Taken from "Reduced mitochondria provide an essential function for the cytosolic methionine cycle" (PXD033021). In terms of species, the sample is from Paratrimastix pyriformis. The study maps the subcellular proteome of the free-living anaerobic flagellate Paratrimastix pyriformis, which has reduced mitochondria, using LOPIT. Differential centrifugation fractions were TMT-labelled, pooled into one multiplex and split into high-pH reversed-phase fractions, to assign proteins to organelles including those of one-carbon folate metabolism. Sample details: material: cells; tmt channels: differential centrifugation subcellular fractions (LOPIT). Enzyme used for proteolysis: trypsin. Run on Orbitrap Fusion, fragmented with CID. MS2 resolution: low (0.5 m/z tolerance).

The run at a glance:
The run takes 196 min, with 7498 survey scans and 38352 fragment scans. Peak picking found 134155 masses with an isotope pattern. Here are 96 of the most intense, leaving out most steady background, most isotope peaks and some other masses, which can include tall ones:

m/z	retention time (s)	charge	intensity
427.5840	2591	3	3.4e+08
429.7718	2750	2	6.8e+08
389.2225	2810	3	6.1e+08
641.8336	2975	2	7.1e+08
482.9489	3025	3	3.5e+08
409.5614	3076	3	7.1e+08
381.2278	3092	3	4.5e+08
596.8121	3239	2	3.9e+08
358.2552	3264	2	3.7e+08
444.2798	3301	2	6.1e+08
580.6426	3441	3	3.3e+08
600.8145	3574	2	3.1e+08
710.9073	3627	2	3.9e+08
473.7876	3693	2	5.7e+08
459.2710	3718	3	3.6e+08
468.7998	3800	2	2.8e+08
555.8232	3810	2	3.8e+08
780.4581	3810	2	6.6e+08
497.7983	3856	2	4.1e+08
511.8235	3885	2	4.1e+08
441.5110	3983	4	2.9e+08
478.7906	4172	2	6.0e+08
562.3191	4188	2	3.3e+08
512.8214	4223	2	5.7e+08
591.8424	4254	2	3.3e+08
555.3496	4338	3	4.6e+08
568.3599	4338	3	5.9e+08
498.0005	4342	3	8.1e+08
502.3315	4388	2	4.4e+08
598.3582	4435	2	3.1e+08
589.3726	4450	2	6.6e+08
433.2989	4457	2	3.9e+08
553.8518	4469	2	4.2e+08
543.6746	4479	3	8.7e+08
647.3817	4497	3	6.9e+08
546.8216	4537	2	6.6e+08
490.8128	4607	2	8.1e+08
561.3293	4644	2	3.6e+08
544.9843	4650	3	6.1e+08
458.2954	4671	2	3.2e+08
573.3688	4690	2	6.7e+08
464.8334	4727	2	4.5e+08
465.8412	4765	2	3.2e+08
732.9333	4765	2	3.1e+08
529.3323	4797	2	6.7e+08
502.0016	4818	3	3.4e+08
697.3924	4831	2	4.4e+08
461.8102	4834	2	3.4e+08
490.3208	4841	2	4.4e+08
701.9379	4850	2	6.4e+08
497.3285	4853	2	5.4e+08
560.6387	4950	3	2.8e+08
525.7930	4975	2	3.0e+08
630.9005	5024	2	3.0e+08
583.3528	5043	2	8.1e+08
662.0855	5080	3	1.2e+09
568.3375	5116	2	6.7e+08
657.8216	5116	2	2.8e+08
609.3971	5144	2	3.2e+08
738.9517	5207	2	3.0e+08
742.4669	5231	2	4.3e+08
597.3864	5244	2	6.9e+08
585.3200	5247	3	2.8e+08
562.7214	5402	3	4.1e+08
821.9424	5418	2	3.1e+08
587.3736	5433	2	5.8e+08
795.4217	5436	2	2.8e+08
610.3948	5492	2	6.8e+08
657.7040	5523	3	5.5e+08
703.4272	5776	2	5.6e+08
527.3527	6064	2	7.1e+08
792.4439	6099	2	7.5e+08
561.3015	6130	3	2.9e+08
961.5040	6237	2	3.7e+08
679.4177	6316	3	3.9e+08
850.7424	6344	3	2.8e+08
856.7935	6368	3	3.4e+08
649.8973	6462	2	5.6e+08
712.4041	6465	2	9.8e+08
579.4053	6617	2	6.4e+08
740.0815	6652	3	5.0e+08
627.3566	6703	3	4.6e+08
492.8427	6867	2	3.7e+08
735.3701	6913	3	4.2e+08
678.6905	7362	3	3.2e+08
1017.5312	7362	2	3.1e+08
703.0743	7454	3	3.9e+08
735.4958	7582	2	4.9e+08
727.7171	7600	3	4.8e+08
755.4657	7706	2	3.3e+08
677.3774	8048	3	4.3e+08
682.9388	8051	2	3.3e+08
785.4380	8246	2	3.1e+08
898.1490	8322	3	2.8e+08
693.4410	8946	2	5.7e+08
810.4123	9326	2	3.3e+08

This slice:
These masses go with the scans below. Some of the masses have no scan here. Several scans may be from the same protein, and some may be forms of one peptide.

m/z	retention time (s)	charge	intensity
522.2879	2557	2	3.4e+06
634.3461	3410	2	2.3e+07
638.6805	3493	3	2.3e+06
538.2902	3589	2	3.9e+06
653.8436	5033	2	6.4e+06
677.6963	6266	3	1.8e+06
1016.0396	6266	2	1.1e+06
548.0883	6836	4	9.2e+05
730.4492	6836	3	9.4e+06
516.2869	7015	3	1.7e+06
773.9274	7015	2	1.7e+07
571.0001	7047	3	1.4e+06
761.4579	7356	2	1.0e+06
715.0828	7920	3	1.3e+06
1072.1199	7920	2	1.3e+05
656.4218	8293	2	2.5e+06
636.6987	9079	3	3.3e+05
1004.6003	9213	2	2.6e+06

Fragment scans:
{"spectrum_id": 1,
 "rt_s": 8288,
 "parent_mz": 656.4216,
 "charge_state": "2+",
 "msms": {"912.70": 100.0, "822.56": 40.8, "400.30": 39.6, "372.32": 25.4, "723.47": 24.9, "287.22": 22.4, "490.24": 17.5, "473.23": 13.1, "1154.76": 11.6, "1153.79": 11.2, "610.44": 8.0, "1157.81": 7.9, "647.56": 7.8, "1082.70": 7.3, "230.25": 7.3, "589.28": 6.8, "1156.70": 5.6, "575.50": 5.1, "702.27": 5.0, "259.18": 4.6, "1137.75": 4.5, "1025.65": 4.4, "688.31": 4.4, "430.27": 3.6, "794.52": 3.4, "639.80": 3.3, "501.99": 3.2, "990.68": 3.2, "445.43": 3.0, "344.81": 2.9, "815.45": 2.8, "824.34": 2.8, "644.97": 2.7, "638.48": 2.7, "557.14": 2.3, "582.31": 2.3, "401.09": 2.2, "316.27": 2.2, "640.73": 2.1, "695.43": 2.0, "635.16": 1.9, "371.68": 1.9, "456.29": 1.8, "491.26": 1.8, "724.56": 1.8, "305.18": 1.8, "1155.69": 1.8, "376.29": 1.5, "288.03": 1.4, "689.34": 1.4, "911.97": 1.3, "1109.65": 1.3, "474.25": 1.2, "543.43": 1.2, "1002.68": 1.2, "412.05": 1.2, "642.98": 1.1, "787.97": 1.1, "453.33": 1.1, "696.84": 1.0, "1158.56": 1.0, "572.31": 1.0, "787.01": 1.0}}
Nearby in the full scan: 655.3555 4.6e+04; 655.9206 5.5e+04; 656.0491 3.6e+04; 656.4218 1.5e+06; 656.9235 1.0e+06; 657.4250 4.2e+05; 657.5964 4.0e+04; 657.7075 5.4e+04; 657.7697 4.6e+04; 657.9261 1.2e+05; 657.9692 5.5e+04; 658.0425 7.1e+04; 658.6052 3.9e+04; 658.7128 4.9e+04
Sequence: [TMT6plex]-GLPLLVPAFR (very high)
Source protein: Uncharacterized protein (PAPYR_3364, A0ABQ8UUE1)
Matched peaks:
mz,ion
912.70,y(8)
822.56,b(6)
400.30,b(2)
372.32,a(2)
723.47,b(5)
287.22,b(1)
490.24,y(4)
473.23,y(4)-17
610.44,b(4)
647.56,parent-18^2+
589.28,y(5)
259.18,a(1)
1137.75,b(9)
1025.65,y(9)
794.52,a(6)
990.68,b(8)
815.45,y(7)
695.43,a(5)
491.26,y(4) isotope
724.56,b(5) isotope
474.25,y(4)-17 isotope

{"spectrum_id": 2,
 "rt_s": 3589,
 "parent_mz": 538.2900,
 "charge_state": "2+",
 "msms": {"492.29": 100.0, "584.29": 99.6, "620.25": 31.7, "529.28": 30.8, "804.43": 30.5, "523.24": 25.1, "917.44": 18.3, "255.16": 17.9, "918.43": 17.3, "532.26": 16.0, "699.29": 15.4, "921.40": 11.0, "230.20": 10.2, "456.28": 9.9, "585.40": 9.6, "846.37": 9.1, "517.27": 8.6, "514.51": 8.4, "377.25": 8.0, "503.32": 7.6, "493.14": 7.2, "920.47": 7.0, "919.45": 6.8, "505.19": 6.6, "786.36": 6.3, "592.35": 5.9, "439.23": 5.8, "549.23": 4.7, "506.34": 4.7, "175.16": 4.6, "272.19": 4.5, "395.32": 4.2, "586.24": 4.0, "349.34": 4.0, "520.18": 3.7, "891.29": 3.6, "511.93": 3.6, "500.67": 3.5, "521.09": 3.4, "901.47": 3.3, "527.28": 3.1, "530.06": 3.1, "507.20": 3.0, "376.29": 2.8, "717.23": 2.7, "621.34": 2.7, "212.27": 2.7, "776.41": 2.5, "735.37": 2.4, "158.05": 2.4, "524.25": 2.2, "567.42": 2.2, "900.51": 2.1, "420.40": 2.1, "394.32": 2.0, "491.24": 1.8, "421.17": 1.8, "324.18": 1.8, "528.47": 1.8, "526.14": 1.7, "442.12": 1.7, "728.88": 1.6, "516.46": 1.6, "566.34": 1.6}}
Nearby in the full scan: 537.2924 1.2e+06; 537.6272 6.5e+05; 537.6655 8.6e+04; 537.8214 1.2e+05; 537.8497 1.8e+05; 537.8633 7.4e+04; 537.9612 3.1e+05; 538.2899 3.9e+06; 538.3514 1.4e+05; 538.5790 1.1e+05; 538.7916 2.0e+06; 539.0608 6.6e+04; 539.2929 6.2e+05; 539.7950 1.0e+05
Sequence: [TMT6plex]-FDGAPSPR (very high)
Source protein: Uncharacterized protein (PAPYR_3364, A0ABQ8UUE1)
Matched peaks:
mz,ion
492.29,b(2)
584.29,y(6)
620.25,b(4)
529.28,parent-18^2+
804.43,b(6)
255.16,y(2)-17 or y(5)-18^2+
532.26,b(3)-17
699.29,y(7)
456.28,y(4)
585.40,y(6) isotope
377.25,b(1)
493.14,b(2) isotope
786.36,b(6)-18
592.35,a(4)
439.23,y(4)-17
549.23,b(3)
175.16,y(1)
272.19,y(2)
349.34,a(1)
901.47,b(7)
527.28,y(5)
621.34,b(4) isotope
776.41,a(6)
158.05,y(1)-17
566.34,y(6)-18

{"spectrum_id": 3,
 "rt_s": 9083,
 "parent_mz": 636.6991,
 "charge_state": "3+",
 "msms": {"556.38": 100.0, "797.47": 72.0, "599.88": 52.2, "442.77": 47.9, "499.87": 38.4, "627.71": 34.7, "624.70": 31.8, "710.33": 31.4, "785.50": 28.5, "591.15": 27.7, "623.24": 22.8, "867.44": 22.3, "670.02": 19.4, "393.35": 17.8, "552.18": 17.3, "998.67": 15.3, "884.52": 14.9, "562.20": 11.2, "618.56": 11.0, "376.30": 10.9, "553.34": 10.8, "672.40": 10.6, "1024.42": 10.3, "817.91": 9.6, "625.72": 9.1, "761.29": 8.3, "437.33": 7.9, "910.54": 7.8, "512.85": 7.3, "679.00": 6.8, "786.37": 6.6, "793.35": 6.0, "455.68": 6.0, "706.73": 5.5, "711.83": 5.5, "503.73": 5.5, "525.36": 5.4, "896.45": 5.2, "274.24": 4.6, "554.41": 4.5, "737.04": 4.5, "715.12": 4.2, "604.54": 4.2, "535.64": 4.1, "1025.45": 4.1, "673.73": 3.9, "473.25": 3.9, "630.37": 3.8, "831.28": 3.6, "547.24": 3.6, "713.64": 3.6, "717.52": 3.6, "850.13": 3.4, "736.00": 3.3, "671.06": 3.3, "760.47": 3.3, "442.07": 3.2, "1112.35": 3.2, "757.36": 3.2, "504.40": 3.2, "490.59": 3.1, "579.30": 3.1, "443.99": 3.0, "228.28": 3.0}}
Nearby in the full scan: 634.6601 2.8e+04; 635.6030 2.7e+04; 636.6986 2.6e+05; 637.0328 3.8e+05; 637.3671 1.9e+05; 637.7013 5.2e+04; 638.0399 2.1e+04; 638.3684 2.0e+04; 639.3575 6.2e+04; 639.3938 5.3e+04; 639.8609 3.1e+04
Sequence: [TMT6plex]-PVVFLVNLSSADYVR (very high)
Source protein: Obg-like ATPase 1 (PAPYR_10130, A0ABQ8U9G6)
Matched peaks:
mz,ion
556.38,b(8)^2+
797.47,y(7)
599.88,b(9)^2+
442.77,b(6)^2+
499.87,b(7)^2+
710.33,y(6)
785.50,b(5)
623.24,y(5)
867.44,b(14)^2+
670.02,b(11)-18^2+
393.35,b(5)^2+
552.18,y(4)
998.67,b(7)
884.52,b(6)
562.20,y(10)^2+
618.56,y(11)^2+
672.40,b(4)
1024.42,y(9)
817.91,b(13)^2+
437.33,y(3)
910.54,y(8)
512.85,y(9)^2+
679.00,b(11)^2+
786.37,b(5) isotope
455.68,y(8)^2+
525.36,b(3)
274.24,y(2)
1025.45,y(9) isotope

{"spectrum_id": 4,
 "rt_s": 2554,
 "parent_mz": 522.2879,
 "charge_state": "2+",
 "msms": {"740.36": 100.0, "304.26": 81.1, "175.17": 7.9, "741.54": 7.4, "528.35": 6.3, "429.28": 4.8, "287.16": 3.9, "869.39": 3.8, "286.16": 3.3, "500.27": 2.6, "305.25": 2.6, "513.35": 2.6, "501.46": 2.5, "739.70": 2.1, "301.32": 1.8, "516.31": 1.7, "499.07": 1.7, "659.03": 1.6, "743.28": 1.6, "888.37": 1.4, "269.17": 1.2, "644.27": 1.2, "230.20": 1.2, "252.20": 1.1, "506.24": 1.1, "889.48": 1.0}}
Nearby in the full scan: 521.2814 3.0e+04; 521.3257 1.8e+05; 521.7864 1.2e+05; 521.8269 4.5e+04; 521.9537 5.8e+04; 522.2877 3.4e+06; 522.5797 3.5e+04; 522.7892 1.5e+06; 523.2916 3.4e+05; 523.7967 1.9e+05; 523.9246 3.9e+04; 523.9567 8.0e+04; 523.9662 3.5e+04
Sequence: [TMT6plex]-AQVPDER (high)
Source protein: Obg-like ATPase 1 (PAPYR_10130, A0ABQ8U9G6)
Matched peaks:
mz,ion
740.36,b(5)
304.26,y(2)
175.17,y(1)
741.54,b(5) isotope
528.35,b(3)
429.28,b(2)
287.16,y(2)-17
869.39,b(6)
286.16,y(2)-18
500.27,a(3)
513.35,parent-18^2+

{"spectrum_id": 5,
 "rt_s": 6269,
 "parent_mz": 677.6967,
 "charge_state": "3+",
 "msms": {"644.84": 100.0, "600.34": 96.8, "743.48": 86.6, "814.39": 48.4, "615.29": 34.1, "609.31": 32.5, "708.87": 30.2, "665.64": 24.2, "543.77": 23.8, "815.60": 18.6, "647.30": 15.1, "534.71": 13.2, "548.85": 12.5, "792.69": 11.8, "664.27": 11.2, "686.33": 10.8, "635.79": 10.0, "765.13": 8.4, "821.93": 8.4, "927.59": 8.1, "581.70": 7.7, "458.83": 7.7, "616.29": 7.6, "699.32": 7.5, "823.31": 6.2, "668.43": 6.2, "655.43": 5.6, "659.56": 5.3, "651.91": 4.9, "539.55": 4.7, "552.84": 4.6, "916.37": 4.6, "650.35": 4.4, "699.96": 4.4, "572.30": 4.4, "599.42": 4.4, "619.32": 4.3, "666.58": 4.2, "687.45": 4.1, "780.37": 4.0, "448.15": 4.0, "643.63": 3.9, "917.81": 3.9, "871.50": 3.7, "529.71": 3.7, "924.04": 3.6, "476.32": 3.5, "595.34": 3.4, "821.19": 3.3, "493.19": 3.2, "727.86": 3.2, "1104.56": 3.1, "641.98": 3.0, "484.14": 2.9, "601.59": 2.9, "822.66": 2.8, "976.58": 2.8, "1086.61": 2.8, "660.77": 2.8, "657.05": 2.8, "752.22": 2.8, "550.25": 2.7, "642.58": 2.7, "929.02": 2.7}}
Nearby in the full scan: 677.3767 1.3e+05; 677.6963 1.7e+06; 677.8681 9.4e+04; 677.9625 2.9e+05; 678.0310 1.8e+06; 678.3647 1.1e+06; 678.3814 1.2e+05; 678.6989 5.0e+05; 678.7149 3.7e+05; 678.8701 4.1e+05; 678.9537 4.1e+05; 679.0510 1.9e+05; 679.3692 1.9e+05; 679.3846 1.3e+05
Sequence: [TMT6plex]-GWSSPATSTIAGAPLETR (very high)
Source protein: Uncharacterized protein (PAPYR_3364, A0ABQ8UUE1)
Matched peaks:
mz,ion
644.84,b(11)^2+ or y(13)^2+
743.48,y(7)
814.39,y(8)
615.29,y(5)
609.31,b(10)^2+ or y(12)^2+
708.87,b(13)^2+
543.77,b(9)-18^2+
647.30,b(4)
664.27,b(12)-18^2+
686.33,y(6)
927.59,y(9)
616.29,y(5) isotope
916.37,b(7)
687.45,y(6) isotope
1104.56,b(9)

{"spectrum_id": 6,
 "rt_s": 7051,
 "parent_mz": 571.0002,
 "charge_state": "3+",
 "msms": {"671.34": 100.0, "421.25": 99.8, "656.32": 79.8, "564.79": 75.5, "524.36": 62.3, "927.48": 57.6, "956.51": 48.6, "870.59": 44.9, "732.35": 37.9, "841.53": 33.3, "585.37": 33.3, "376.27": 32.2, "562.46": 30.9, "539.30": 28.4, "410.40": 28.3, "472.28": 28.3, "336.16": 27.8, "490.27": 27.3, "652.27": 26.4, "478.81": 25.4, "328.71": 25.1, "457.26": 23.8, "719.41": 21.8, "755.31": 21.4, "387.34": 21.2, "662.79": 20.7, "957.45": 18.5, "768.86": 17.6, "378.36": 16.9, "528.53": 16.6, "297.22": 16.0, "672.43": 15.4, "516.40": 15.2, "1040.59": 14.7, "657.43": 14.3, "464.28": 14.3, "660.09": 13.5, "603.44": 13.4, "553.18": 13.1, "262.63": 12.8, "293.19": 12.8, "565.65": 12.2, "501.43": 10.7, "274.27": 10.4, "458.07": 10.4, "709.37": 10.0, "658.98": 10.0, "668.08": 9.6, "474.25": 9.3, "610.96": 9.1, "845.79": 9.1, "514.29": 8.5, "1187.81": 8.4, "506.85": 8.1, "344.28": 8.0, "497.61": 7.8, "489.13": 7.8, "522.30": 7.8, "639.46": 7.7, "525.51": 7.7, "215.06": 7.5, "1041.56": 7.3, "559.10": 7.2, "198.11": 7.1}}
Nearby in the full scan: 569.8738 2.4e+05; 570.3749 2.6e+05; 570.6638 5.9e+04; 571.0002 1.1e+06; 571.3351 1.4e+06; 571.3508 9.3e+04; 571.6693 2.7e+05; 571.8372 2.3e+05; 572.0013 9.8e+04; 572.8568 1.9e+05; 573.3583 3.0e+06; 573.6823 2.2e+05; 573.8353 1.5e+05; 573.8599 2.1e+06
Sequence: [TMT6plex]-NIQAVDGIFHLVR (very high)
Source protein: Obg-like ATPase 1 (PAPYR_10130, A0ABQ8U9G6)
Matched peaks:
mz,ion
671.34,y(5)
421.25,y(7)^2+
656.32,b(4)
524.36,y(4)
927.48,b(7)
956.51,y(8)
870.59,b(6)
841.53,y(7)
585.37,b(3)
376.27,y(10)^3+
336.16,y(5)^2+
478.81,y(8)^2+
457.26,b(2)
719.41,b(11)^2+
755.31,b(5)
387.34,y(3)
662.79,b(10)^2+
957.45,y(8) isotope
768.86,b(12)^2+
528.53,y(9)^2+
672.43,y(5) isotope
1040.59,b(8)
657.43,b(4) isotope
464.28,b(7)^2+
262.63,y(4)^2+ or y(6)^3+
274.27,y(2)
1187.81,b(9)
344.28,b(1)
639.46,b(4)-17
525.51,y(4) isotope
1041.56,b(8) isotope

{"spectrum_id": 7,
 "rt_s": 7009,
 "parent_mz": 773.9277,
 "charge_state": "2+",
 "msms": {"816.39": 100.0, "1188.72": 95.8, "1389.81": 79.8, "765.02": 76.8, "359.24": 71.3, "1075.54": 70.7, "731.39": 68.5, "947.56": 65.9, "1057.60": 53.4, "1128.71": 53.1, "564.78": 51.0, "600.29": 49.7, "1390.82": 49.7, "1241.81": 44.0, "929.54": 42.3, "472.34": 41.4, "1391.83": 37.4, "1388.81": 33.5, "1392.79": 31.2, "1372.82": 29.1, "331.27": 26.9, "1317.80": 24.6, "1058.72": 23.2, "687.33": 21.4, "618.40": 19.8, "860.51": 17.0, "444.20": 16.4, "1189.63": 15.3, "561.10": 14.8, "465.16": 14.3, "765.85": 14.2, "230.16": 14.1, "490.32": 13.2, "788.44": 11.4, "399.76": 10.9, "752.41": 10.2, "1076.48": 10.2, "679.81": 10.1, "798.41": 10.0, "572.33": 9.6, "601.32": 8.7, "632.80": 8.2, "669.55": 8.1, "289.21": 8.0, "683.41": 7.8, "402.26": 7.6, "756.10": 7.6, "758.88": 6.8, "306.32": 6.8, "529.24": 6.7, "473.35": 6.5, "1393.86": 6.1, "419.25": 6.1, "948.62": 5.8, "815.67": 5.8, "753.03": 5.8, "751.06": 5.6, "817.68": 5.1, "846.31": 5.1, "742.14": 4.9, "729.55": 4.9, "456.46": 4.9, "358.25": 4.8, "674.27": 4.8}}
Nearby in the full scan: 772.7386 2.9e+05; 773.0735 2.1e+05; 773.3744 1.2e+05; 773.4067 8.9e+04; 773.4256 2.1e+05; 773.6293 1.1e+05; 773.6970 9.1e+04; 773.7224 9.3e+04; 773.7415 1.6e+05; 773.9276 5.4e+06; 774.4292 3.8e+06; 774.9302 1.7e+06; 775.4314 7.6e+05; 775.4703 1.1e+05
Sequence: [TMT6plex]-EIQSEIQAIMR (very high)
Source protein: Mitotic spindle checkpoint protein MAD2 (PAPYR_2663, A0ABQ8UNT7)
Matched peaks:
mz,ion
816.39,b(5)
1188.72,y(10)
765.02,parent-18^2+
359.24,b(1)
1075.54,y(9)
731.39,y(6)
947.56,y(8)
1057.60,b(7)
1128.71,b(8)
600.29,b(3)
1241.81,b(9)
929.54,b(6)
472.34,b(2)
1372.82,b(10)
331.27,a(1)
1058.72,b(7) isotope
687.33,b(4)
618.40,y(5)
860.51,y(7)
444.20,a(2)
1189.63,y(10) isotope
490.32,y(4)
788.44,a(5)
1076.48,y(9) isotope
798.41,b(5)-18
572.33,a(3)
669.55,b(4)-18
289.21,y(2)-17
402.26,y(3)-17
306.32,y(2)
419.25,y(3)
948.62,y(8) isotope

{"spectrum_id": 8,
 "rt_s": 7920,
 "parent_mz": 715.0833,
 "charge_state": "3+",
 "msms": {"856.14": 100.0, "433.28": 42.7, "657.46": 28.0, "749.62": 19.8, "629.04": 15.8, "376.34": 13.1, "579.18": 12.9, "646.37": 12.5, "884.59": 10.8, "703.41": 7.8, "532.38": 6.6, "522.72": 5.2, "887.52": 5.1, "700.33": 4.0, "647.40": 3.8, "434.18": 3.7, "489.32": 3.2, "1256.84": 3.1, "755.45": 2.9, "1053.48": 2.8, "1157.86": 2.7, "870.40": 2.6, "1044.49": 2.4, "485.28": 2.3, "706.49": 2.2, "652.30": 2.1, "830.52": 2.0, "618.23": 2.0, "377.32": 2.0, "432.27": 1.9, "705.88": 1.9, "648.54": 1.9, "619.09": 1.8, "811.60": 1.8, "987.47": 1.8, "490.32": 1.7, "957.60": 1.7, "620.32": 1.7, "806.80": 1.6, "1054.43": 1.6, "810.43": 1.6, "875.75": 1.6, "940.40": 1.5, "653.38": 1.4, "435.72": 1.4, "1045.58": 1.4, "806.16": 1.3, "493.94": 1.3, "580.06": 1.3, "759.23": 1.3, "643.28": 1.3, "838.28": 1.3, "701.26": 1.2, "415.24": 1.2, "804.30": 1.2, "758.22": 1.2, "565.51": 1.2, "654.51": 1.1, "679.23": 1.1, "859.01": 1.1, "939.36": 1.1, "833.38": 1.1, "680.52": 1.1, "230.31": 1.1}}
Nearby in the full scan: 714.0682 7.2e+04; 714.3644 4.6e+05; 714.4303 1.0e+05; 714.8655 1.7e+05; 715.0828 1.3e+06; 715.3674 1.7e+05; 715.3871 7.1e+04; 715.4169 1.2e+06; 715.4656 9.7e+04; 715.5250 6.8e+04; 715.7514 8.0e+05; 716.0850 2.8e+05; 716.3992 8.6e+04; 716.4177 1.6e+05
Sequence: [TMT6plex]-PSNNLTMGIVGLANVGK[TMT6plex] (very high)
Source protein: Obg-like ATPase 1 (PAPYR_10130, A0ABQ8U9G6)
Matched peaks:
mz,ion
856.14,b(15)^2+
433.28,y(2)
657.46,b(11)^2+
749.62,b(13)^2+
629.04,b(10)^2+
376.34,y(1)
579.18,y(10)^2+ or b(9)^2+
646.37,y(4)
884.59,b(16)^2+
532.38,y(3)
522.72,b(8)^2+
887.52,y(7)
700.33,y(5)-17
647.40,y(4) isotope
434.18,y(2) isotope
1256.84,b(10)
755.45,b(5)
1044.49,b(8)
830.52,y(6)
377.32,y(1) isotope
1045.58,b(8) isotope
701.26,y(5)-17 isotope

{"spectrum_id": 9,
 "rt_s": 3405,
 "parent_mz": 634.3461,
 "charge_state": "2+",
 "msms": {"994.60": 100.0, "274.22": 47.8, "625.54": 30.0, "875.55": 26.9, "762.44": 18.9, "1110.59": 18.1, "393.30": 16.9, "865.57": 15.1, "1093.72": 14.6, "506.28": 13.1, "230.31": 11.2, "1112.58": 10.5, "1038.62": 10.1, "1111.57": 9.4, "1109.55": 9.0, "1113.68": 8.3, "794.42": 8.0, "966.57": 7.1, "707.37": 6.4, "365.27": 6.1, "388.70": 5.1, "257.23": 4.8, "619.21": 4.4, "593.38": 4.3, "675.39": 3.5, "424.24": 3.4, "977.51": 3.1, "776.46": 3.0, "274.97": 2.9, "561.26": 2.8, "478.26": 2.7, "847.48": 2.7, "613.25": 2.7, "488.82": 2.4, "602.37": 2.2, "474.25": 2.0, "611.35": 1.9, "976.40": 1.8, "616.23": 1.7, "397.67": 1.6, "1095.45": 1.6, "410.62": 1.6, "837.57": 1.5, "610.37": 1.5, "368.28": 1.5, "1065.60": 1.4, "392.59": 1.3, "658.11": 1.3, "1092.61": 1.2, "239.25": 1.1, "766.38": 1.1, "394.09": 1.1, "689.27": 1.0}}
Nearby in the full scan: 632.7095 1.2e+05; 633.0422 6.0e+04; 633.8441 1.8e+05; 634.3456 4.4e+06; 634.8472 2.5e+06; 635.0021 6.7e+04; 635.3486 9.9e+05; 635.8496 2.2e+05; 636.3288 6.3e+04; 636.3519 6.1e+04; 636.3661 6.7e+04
Sequence: [TMT6plex]-YISNSAEVR (very high)
Source protein: Mitotic spindle checkpoint protein MAD2 (PAPYR_2663, A0ABQ8UNT7)
Matched peaks:
mz,ion
994.60,b(7)
274.22,y(2)
625.54,parent-18^2+
875.55,y(8)
762.44,y(7)
393.30,b(1)
865.57,b(6)
1093.72,b(8)
506.28,b(2)
794.42,b(5)
966.57,a(7)
707.37,b(4)
365.27,a(1)
257.23,y(2)-17
593.38,b(3)
675.39,y(6)
977.51,b(7)-17
776.46,b(5)-18
561.26,y(5)
478.26,a(2)
847.48,b(6)-18
474.25,y(4)

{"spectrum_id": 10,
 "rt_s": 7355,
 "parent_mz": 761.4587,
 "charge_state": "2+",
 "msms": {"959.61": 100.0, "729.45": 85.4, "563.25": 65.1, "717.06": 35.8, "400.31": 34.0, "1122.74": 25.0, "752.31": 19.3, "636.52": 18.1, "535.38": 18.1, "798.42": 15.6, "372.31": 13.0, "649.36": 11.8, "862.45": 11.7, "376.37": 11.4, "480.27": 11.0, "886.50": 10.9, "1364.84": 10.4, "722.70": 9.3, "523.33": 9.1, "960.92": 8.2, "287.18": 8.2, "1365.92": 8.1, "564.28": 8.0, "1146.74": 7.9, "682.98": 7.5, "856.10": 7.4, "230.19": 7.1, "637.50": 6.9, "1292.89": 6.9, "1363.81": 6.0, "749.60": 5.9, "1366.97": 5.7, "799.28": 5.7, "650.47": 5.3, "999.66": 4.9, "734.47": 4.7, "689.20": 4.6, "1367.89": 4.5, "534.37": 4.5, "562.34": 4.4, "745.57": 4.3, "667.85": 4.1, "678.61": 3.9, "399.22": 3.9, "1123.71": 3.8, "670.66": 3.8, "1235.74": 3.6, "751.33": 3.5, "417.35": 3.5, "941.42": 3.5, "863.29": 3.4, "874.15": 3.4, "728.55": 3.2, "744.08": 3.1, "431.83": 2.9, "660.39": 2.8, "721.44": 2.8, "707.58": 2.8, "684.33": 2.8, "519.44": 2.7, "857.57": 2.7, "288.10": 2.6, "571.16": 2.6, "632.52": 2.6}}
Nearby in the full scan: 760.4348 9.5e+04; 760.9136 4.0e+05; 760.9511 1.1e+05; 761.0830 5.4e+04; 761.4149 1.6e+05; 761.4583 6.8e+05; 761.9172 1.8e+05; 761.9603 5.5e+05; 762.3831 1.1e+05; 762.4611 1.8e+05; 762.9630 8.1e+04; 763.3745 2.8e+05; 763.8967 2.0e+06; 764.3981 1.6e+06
Sequence: [TMT6plex]-GIYPPELFK[TMT6plex] (very high)
Source protein: Mitotic spindle checkpoint protein MAD2 (PAPYR_2663, A0ABQ8UNT7)
Matched peaks:
mz,ion
959.61,y(6)
729.45,a(5)
563.25,b(3)
400.31,b(2)
1122.74,y(7)
752.31,parent-18^2+
636.52,y(3)
535.38,a(3)
372.31,a(2)
862.45,y(5)
376.37,y(1)
480.27,y(6)^2+
886.50,b(6)
523.33,y(2)
287.18,b(1)
564.28,b(3) isotope
1146.74,b(8)
637.50,y(3) isotope
999.66,b(7)
1123.71,y(7) isotope
1235.74,y(8)
863.29,y(5) isotope
431.83,y(5)^2+
660.39,b(4)
632.52,a(4)

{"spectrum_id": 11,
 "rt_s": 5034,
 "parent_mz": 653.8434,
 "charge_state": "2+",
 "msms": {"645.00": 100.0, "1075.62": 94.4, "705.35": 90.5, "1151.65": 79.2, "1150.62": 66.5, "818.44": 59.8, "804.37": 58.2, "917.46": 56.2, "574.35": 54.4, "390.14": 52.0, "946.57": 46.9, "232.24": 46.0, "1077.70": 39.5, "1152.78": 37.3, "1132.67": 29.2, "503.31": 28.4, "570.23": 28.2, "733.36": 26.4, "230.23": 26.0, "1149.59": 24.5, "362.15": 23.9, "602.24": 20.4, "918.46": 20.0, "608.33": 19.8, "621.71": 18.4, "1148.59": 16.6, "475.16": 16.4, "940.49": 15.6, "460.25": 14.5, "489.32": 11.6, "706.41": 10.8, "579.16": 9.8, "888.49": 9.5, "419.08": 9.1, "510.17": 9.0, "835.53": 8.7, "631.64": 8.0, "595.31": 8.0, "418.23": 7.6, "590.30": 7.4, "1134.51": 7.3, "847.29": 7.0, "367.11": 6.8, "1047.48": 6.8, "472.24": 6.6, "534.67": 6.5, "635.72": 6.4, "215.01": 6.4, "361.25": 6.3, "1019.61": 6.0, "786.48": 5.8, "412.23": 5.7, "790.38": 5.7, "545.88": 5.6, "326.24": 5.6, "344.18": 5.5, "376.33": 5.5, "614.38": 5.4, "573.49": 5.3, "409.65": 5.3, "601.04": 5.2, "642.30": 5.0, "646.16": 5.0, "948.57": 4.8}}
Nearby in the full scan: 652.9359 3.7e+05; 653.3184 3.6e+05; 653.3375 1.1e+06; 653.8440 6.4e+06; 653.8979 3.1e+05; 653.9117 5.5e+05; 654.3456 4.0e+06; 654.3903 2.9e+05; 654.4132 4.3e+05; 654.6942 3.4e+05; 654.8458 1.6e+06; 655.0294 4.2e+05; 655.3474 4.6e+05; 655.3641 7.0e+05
Sequence: [TMT6plex]-C[Carbamidomethyl]LAMLQEGR (very high)
Source protein: Obg-like ATPase 1 (PAPYR_10130, A0ABQ8U9G6)
Matched peaks:
mz,ion
645.00,parent-18^2+
1075.62,b(7)
705.35,b(4)
818.44,b(5)
804.37,y(7)
917.46,y(8)
574.35,b(3)
390.14,b(1)
946.57,b(6)
232.24,y(2)
1132.67,b(8)
503.31,b(2)
733.36,y(6)
362.15,a(1)
602.24,y(5)
918.46,y(8) isotope
475.16,a(2)
489.32,y(4)
706.41,b(4) isotope
367.11,y(6)^2+
1047.48,a(7)
472.24,y(4)-17
215.01,y(2)-17
361.25,y(3)
786.48,y(7)-18
790.38,a(5)
344.18,y(3)-17

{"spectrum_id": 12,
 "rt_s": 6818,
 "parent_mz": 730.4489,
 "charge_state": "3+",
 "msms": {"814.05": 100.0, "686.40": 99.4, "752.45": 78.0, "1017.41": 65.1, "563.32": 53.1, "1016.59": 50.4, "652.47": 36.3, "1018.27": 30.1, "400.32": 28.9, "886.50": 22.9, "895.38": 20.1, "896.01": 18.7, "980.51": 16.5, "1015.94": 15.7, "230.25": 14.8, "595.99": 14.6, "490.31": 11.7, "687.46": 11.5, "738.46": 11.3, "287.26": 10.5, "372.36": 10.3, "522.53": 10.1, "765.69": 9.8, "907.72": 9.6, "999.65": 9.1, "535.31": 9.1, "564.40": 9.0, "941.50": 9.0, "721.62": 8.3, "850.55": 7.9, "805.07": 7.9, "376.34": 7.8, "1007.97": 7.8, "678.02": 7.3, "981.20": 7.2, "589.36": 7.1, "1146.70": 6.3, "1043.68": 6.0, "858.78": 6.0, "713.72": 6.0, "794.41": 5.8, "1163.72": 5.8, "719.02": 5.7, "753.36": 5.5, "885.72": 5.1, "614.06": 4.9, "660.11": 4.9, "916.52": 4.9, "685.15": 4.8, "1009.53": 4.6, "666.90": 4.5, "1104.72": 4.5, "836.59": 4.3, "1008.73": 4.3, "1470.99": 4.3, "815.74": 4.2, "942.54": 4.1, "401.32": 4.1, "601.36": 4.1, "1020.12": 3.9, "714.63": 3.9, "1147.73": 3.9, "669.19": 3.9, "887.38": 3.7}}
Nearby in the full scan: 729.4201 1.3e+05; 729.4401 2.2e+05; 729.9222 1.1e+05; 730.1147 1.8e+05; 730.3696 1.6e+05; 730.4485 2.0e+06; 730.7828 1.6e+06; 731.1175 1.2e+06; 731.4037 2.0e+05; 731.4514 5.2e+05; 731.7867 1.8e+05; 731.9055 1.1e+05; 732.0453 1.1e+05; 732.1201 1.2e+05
Against scan 10, the neutral mass is about 667.42 Da heavier. The peaks in common include that scan's b(1), b(2), b(3), b(6), b(7), b(8) and y(1). Moved by the same mass, divided by the ion's charge: scan 10's y(5)^2+ to 765.69 (y(9)^2+ here), y(6)^2+ to 814.05 (y(10)^2+ here).
Sequence: [TMT6plex]-GIYPPELFK[TMT6plex]PVNK[TMT6plex] (very high)
Source protein: Mitotic spindle checkpoint protein MAD2 (PAPYR_2663, A0ABQ8UNT7)
Matched peaks:
mz,ion
814.05,y(10)^2+
686.40,y(4)
752.45,b(9)^2+
563.32,b(3)
652.47,y(7)^2+
400.32,b(2)
886.50,b(6)
895.38,y(11)^2+
595.99,y(6)^2+
490.31,y(2)
687.46,y(4) isotope
287.26,b(1)
372.36,a(2)
522.53,y(5)^2+
765.69,y(9)^2+
907.72,b(12)^2+
999.65,b(7)
535.31,a(3)
564.40,b(3) isotope
850.55,b(11)^2+
805.07,y(10)-18^2+
376.34,y(1)
589.36,y(3)
1146.70,b(8)
1043.68,y(5)
401.32,b(2) isotope
1147.73,b(8) isotope
887.38,b(6) isotope

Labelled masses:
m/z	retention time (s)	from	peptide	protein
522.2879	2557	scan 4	[TMT6plex]-AQVPDER	Obg-like ATPase 1 (A0ABQ8U9G6)
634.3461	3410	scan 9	[TMT6plex]-YISNSAEVR	Mitotic spindle checkpoint protein MAD2 (A0ABQ8UNT7)
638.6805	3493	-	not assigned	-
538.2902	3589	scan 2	[TMT6plex]-FDGAPSPR	Uncharacterized protein (A0ABQ8UUE1)
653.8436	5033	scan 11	[TMT6plex]-C[Carbamidomethyl]LAMLQEGR	Obg-like ATPase 1 (A0ABQ8U9G6)
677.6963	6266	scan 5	[TMT6plex]-GWSSPATSTIAGAPLETR	Uncharacterized protein (A0ABQ8UUE1)
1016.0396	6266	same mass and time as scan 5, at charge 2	[TMT6plex]-GWSSPATSTIAGAPLETR	Uncharacterized protein (A0ABQ8UUE1)
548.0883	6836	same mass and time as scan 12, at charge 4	[TMT6plex]-GIYPPELFK[TMT6plex]PVNK[TMT6plex]	Mitotic spindle checkpoint protein MAD2 (A0ABQ8UNT7)
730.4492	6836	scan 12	[TMT6plex]-GIYPPELFK[TMT6plex]PVNK[TMT6plex]	Mitotic spindle checkpoint protein MAD2 (A0ABQ8UNT7)
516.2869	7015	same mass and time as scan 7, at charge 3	[TMT6plex]-EIQSEIQAIMR	Mitotic spindle checkpoint protein MAD2 (A0ABQ8UNT7)
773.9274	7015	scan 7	[TMT6plex]-EIQSEIQAIMR	Mitotic spindle checkpoint protein MAD2 (A0ABQ8UNT7)
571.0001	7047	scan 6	[TMT6plex]-NIQAVDGIFHLVR	Obg-like ATPase 1 (A0ABQ8U9G6)
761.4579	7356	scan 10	[TMT6plex]-GIYPPELFK[TMT6plex]	Mitotic spindle checkpoint protein MAD2 (A0ABQ8UNT7)
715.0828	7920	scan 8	[TMT6plex]-PSNNLTMGIVGLANVGK[TMT6plex]	Obg-like ATPase 1 (A0ABQ8U9G6)
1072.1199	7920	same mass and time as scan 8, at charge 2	[TMT6plex]-PSNNLTMGIVGLANVGK[TMT6plex]	Obg-like ATPase 1 (A0ABQ8U9G6)
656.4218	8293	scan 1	[TMT6plex]-GLPLLVPAFR	Uncharacterized protein (A0ABQ8UUE1)
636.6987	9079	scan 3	[TMT6plex]-PVVFLVNLSSADYVR	Obg-like ATPase 1 (A0ABQ8U9G6)
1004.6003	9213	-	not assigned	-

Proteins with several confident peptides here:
- Scans 1, 2 and 5: 3 peptides of Uncharacterized protein (PAPYR_3364, A0ABQ8UUE1). These scans cover residues 105-114, 295-312 and 387-394 of its 458 residues.
- Scans 3, 4, 6, 8 and 11: 5 peptides of Obg-like ATPase 1 (PAPYR_10130, A0ABQ8U9G6). These scans cover residues 37-53, 82-88, 131-143, 207-215 and 240-254 of its 413 residues.
- Scans 7, 9, 10 and 12: 4 peptides of Mitotic spindle checkpoint protein MAD2 (PAPYR_2663, A0ABQ8UNT7). These scans cover residues 36-48, 122-132 and 173-181 of its 205 residues.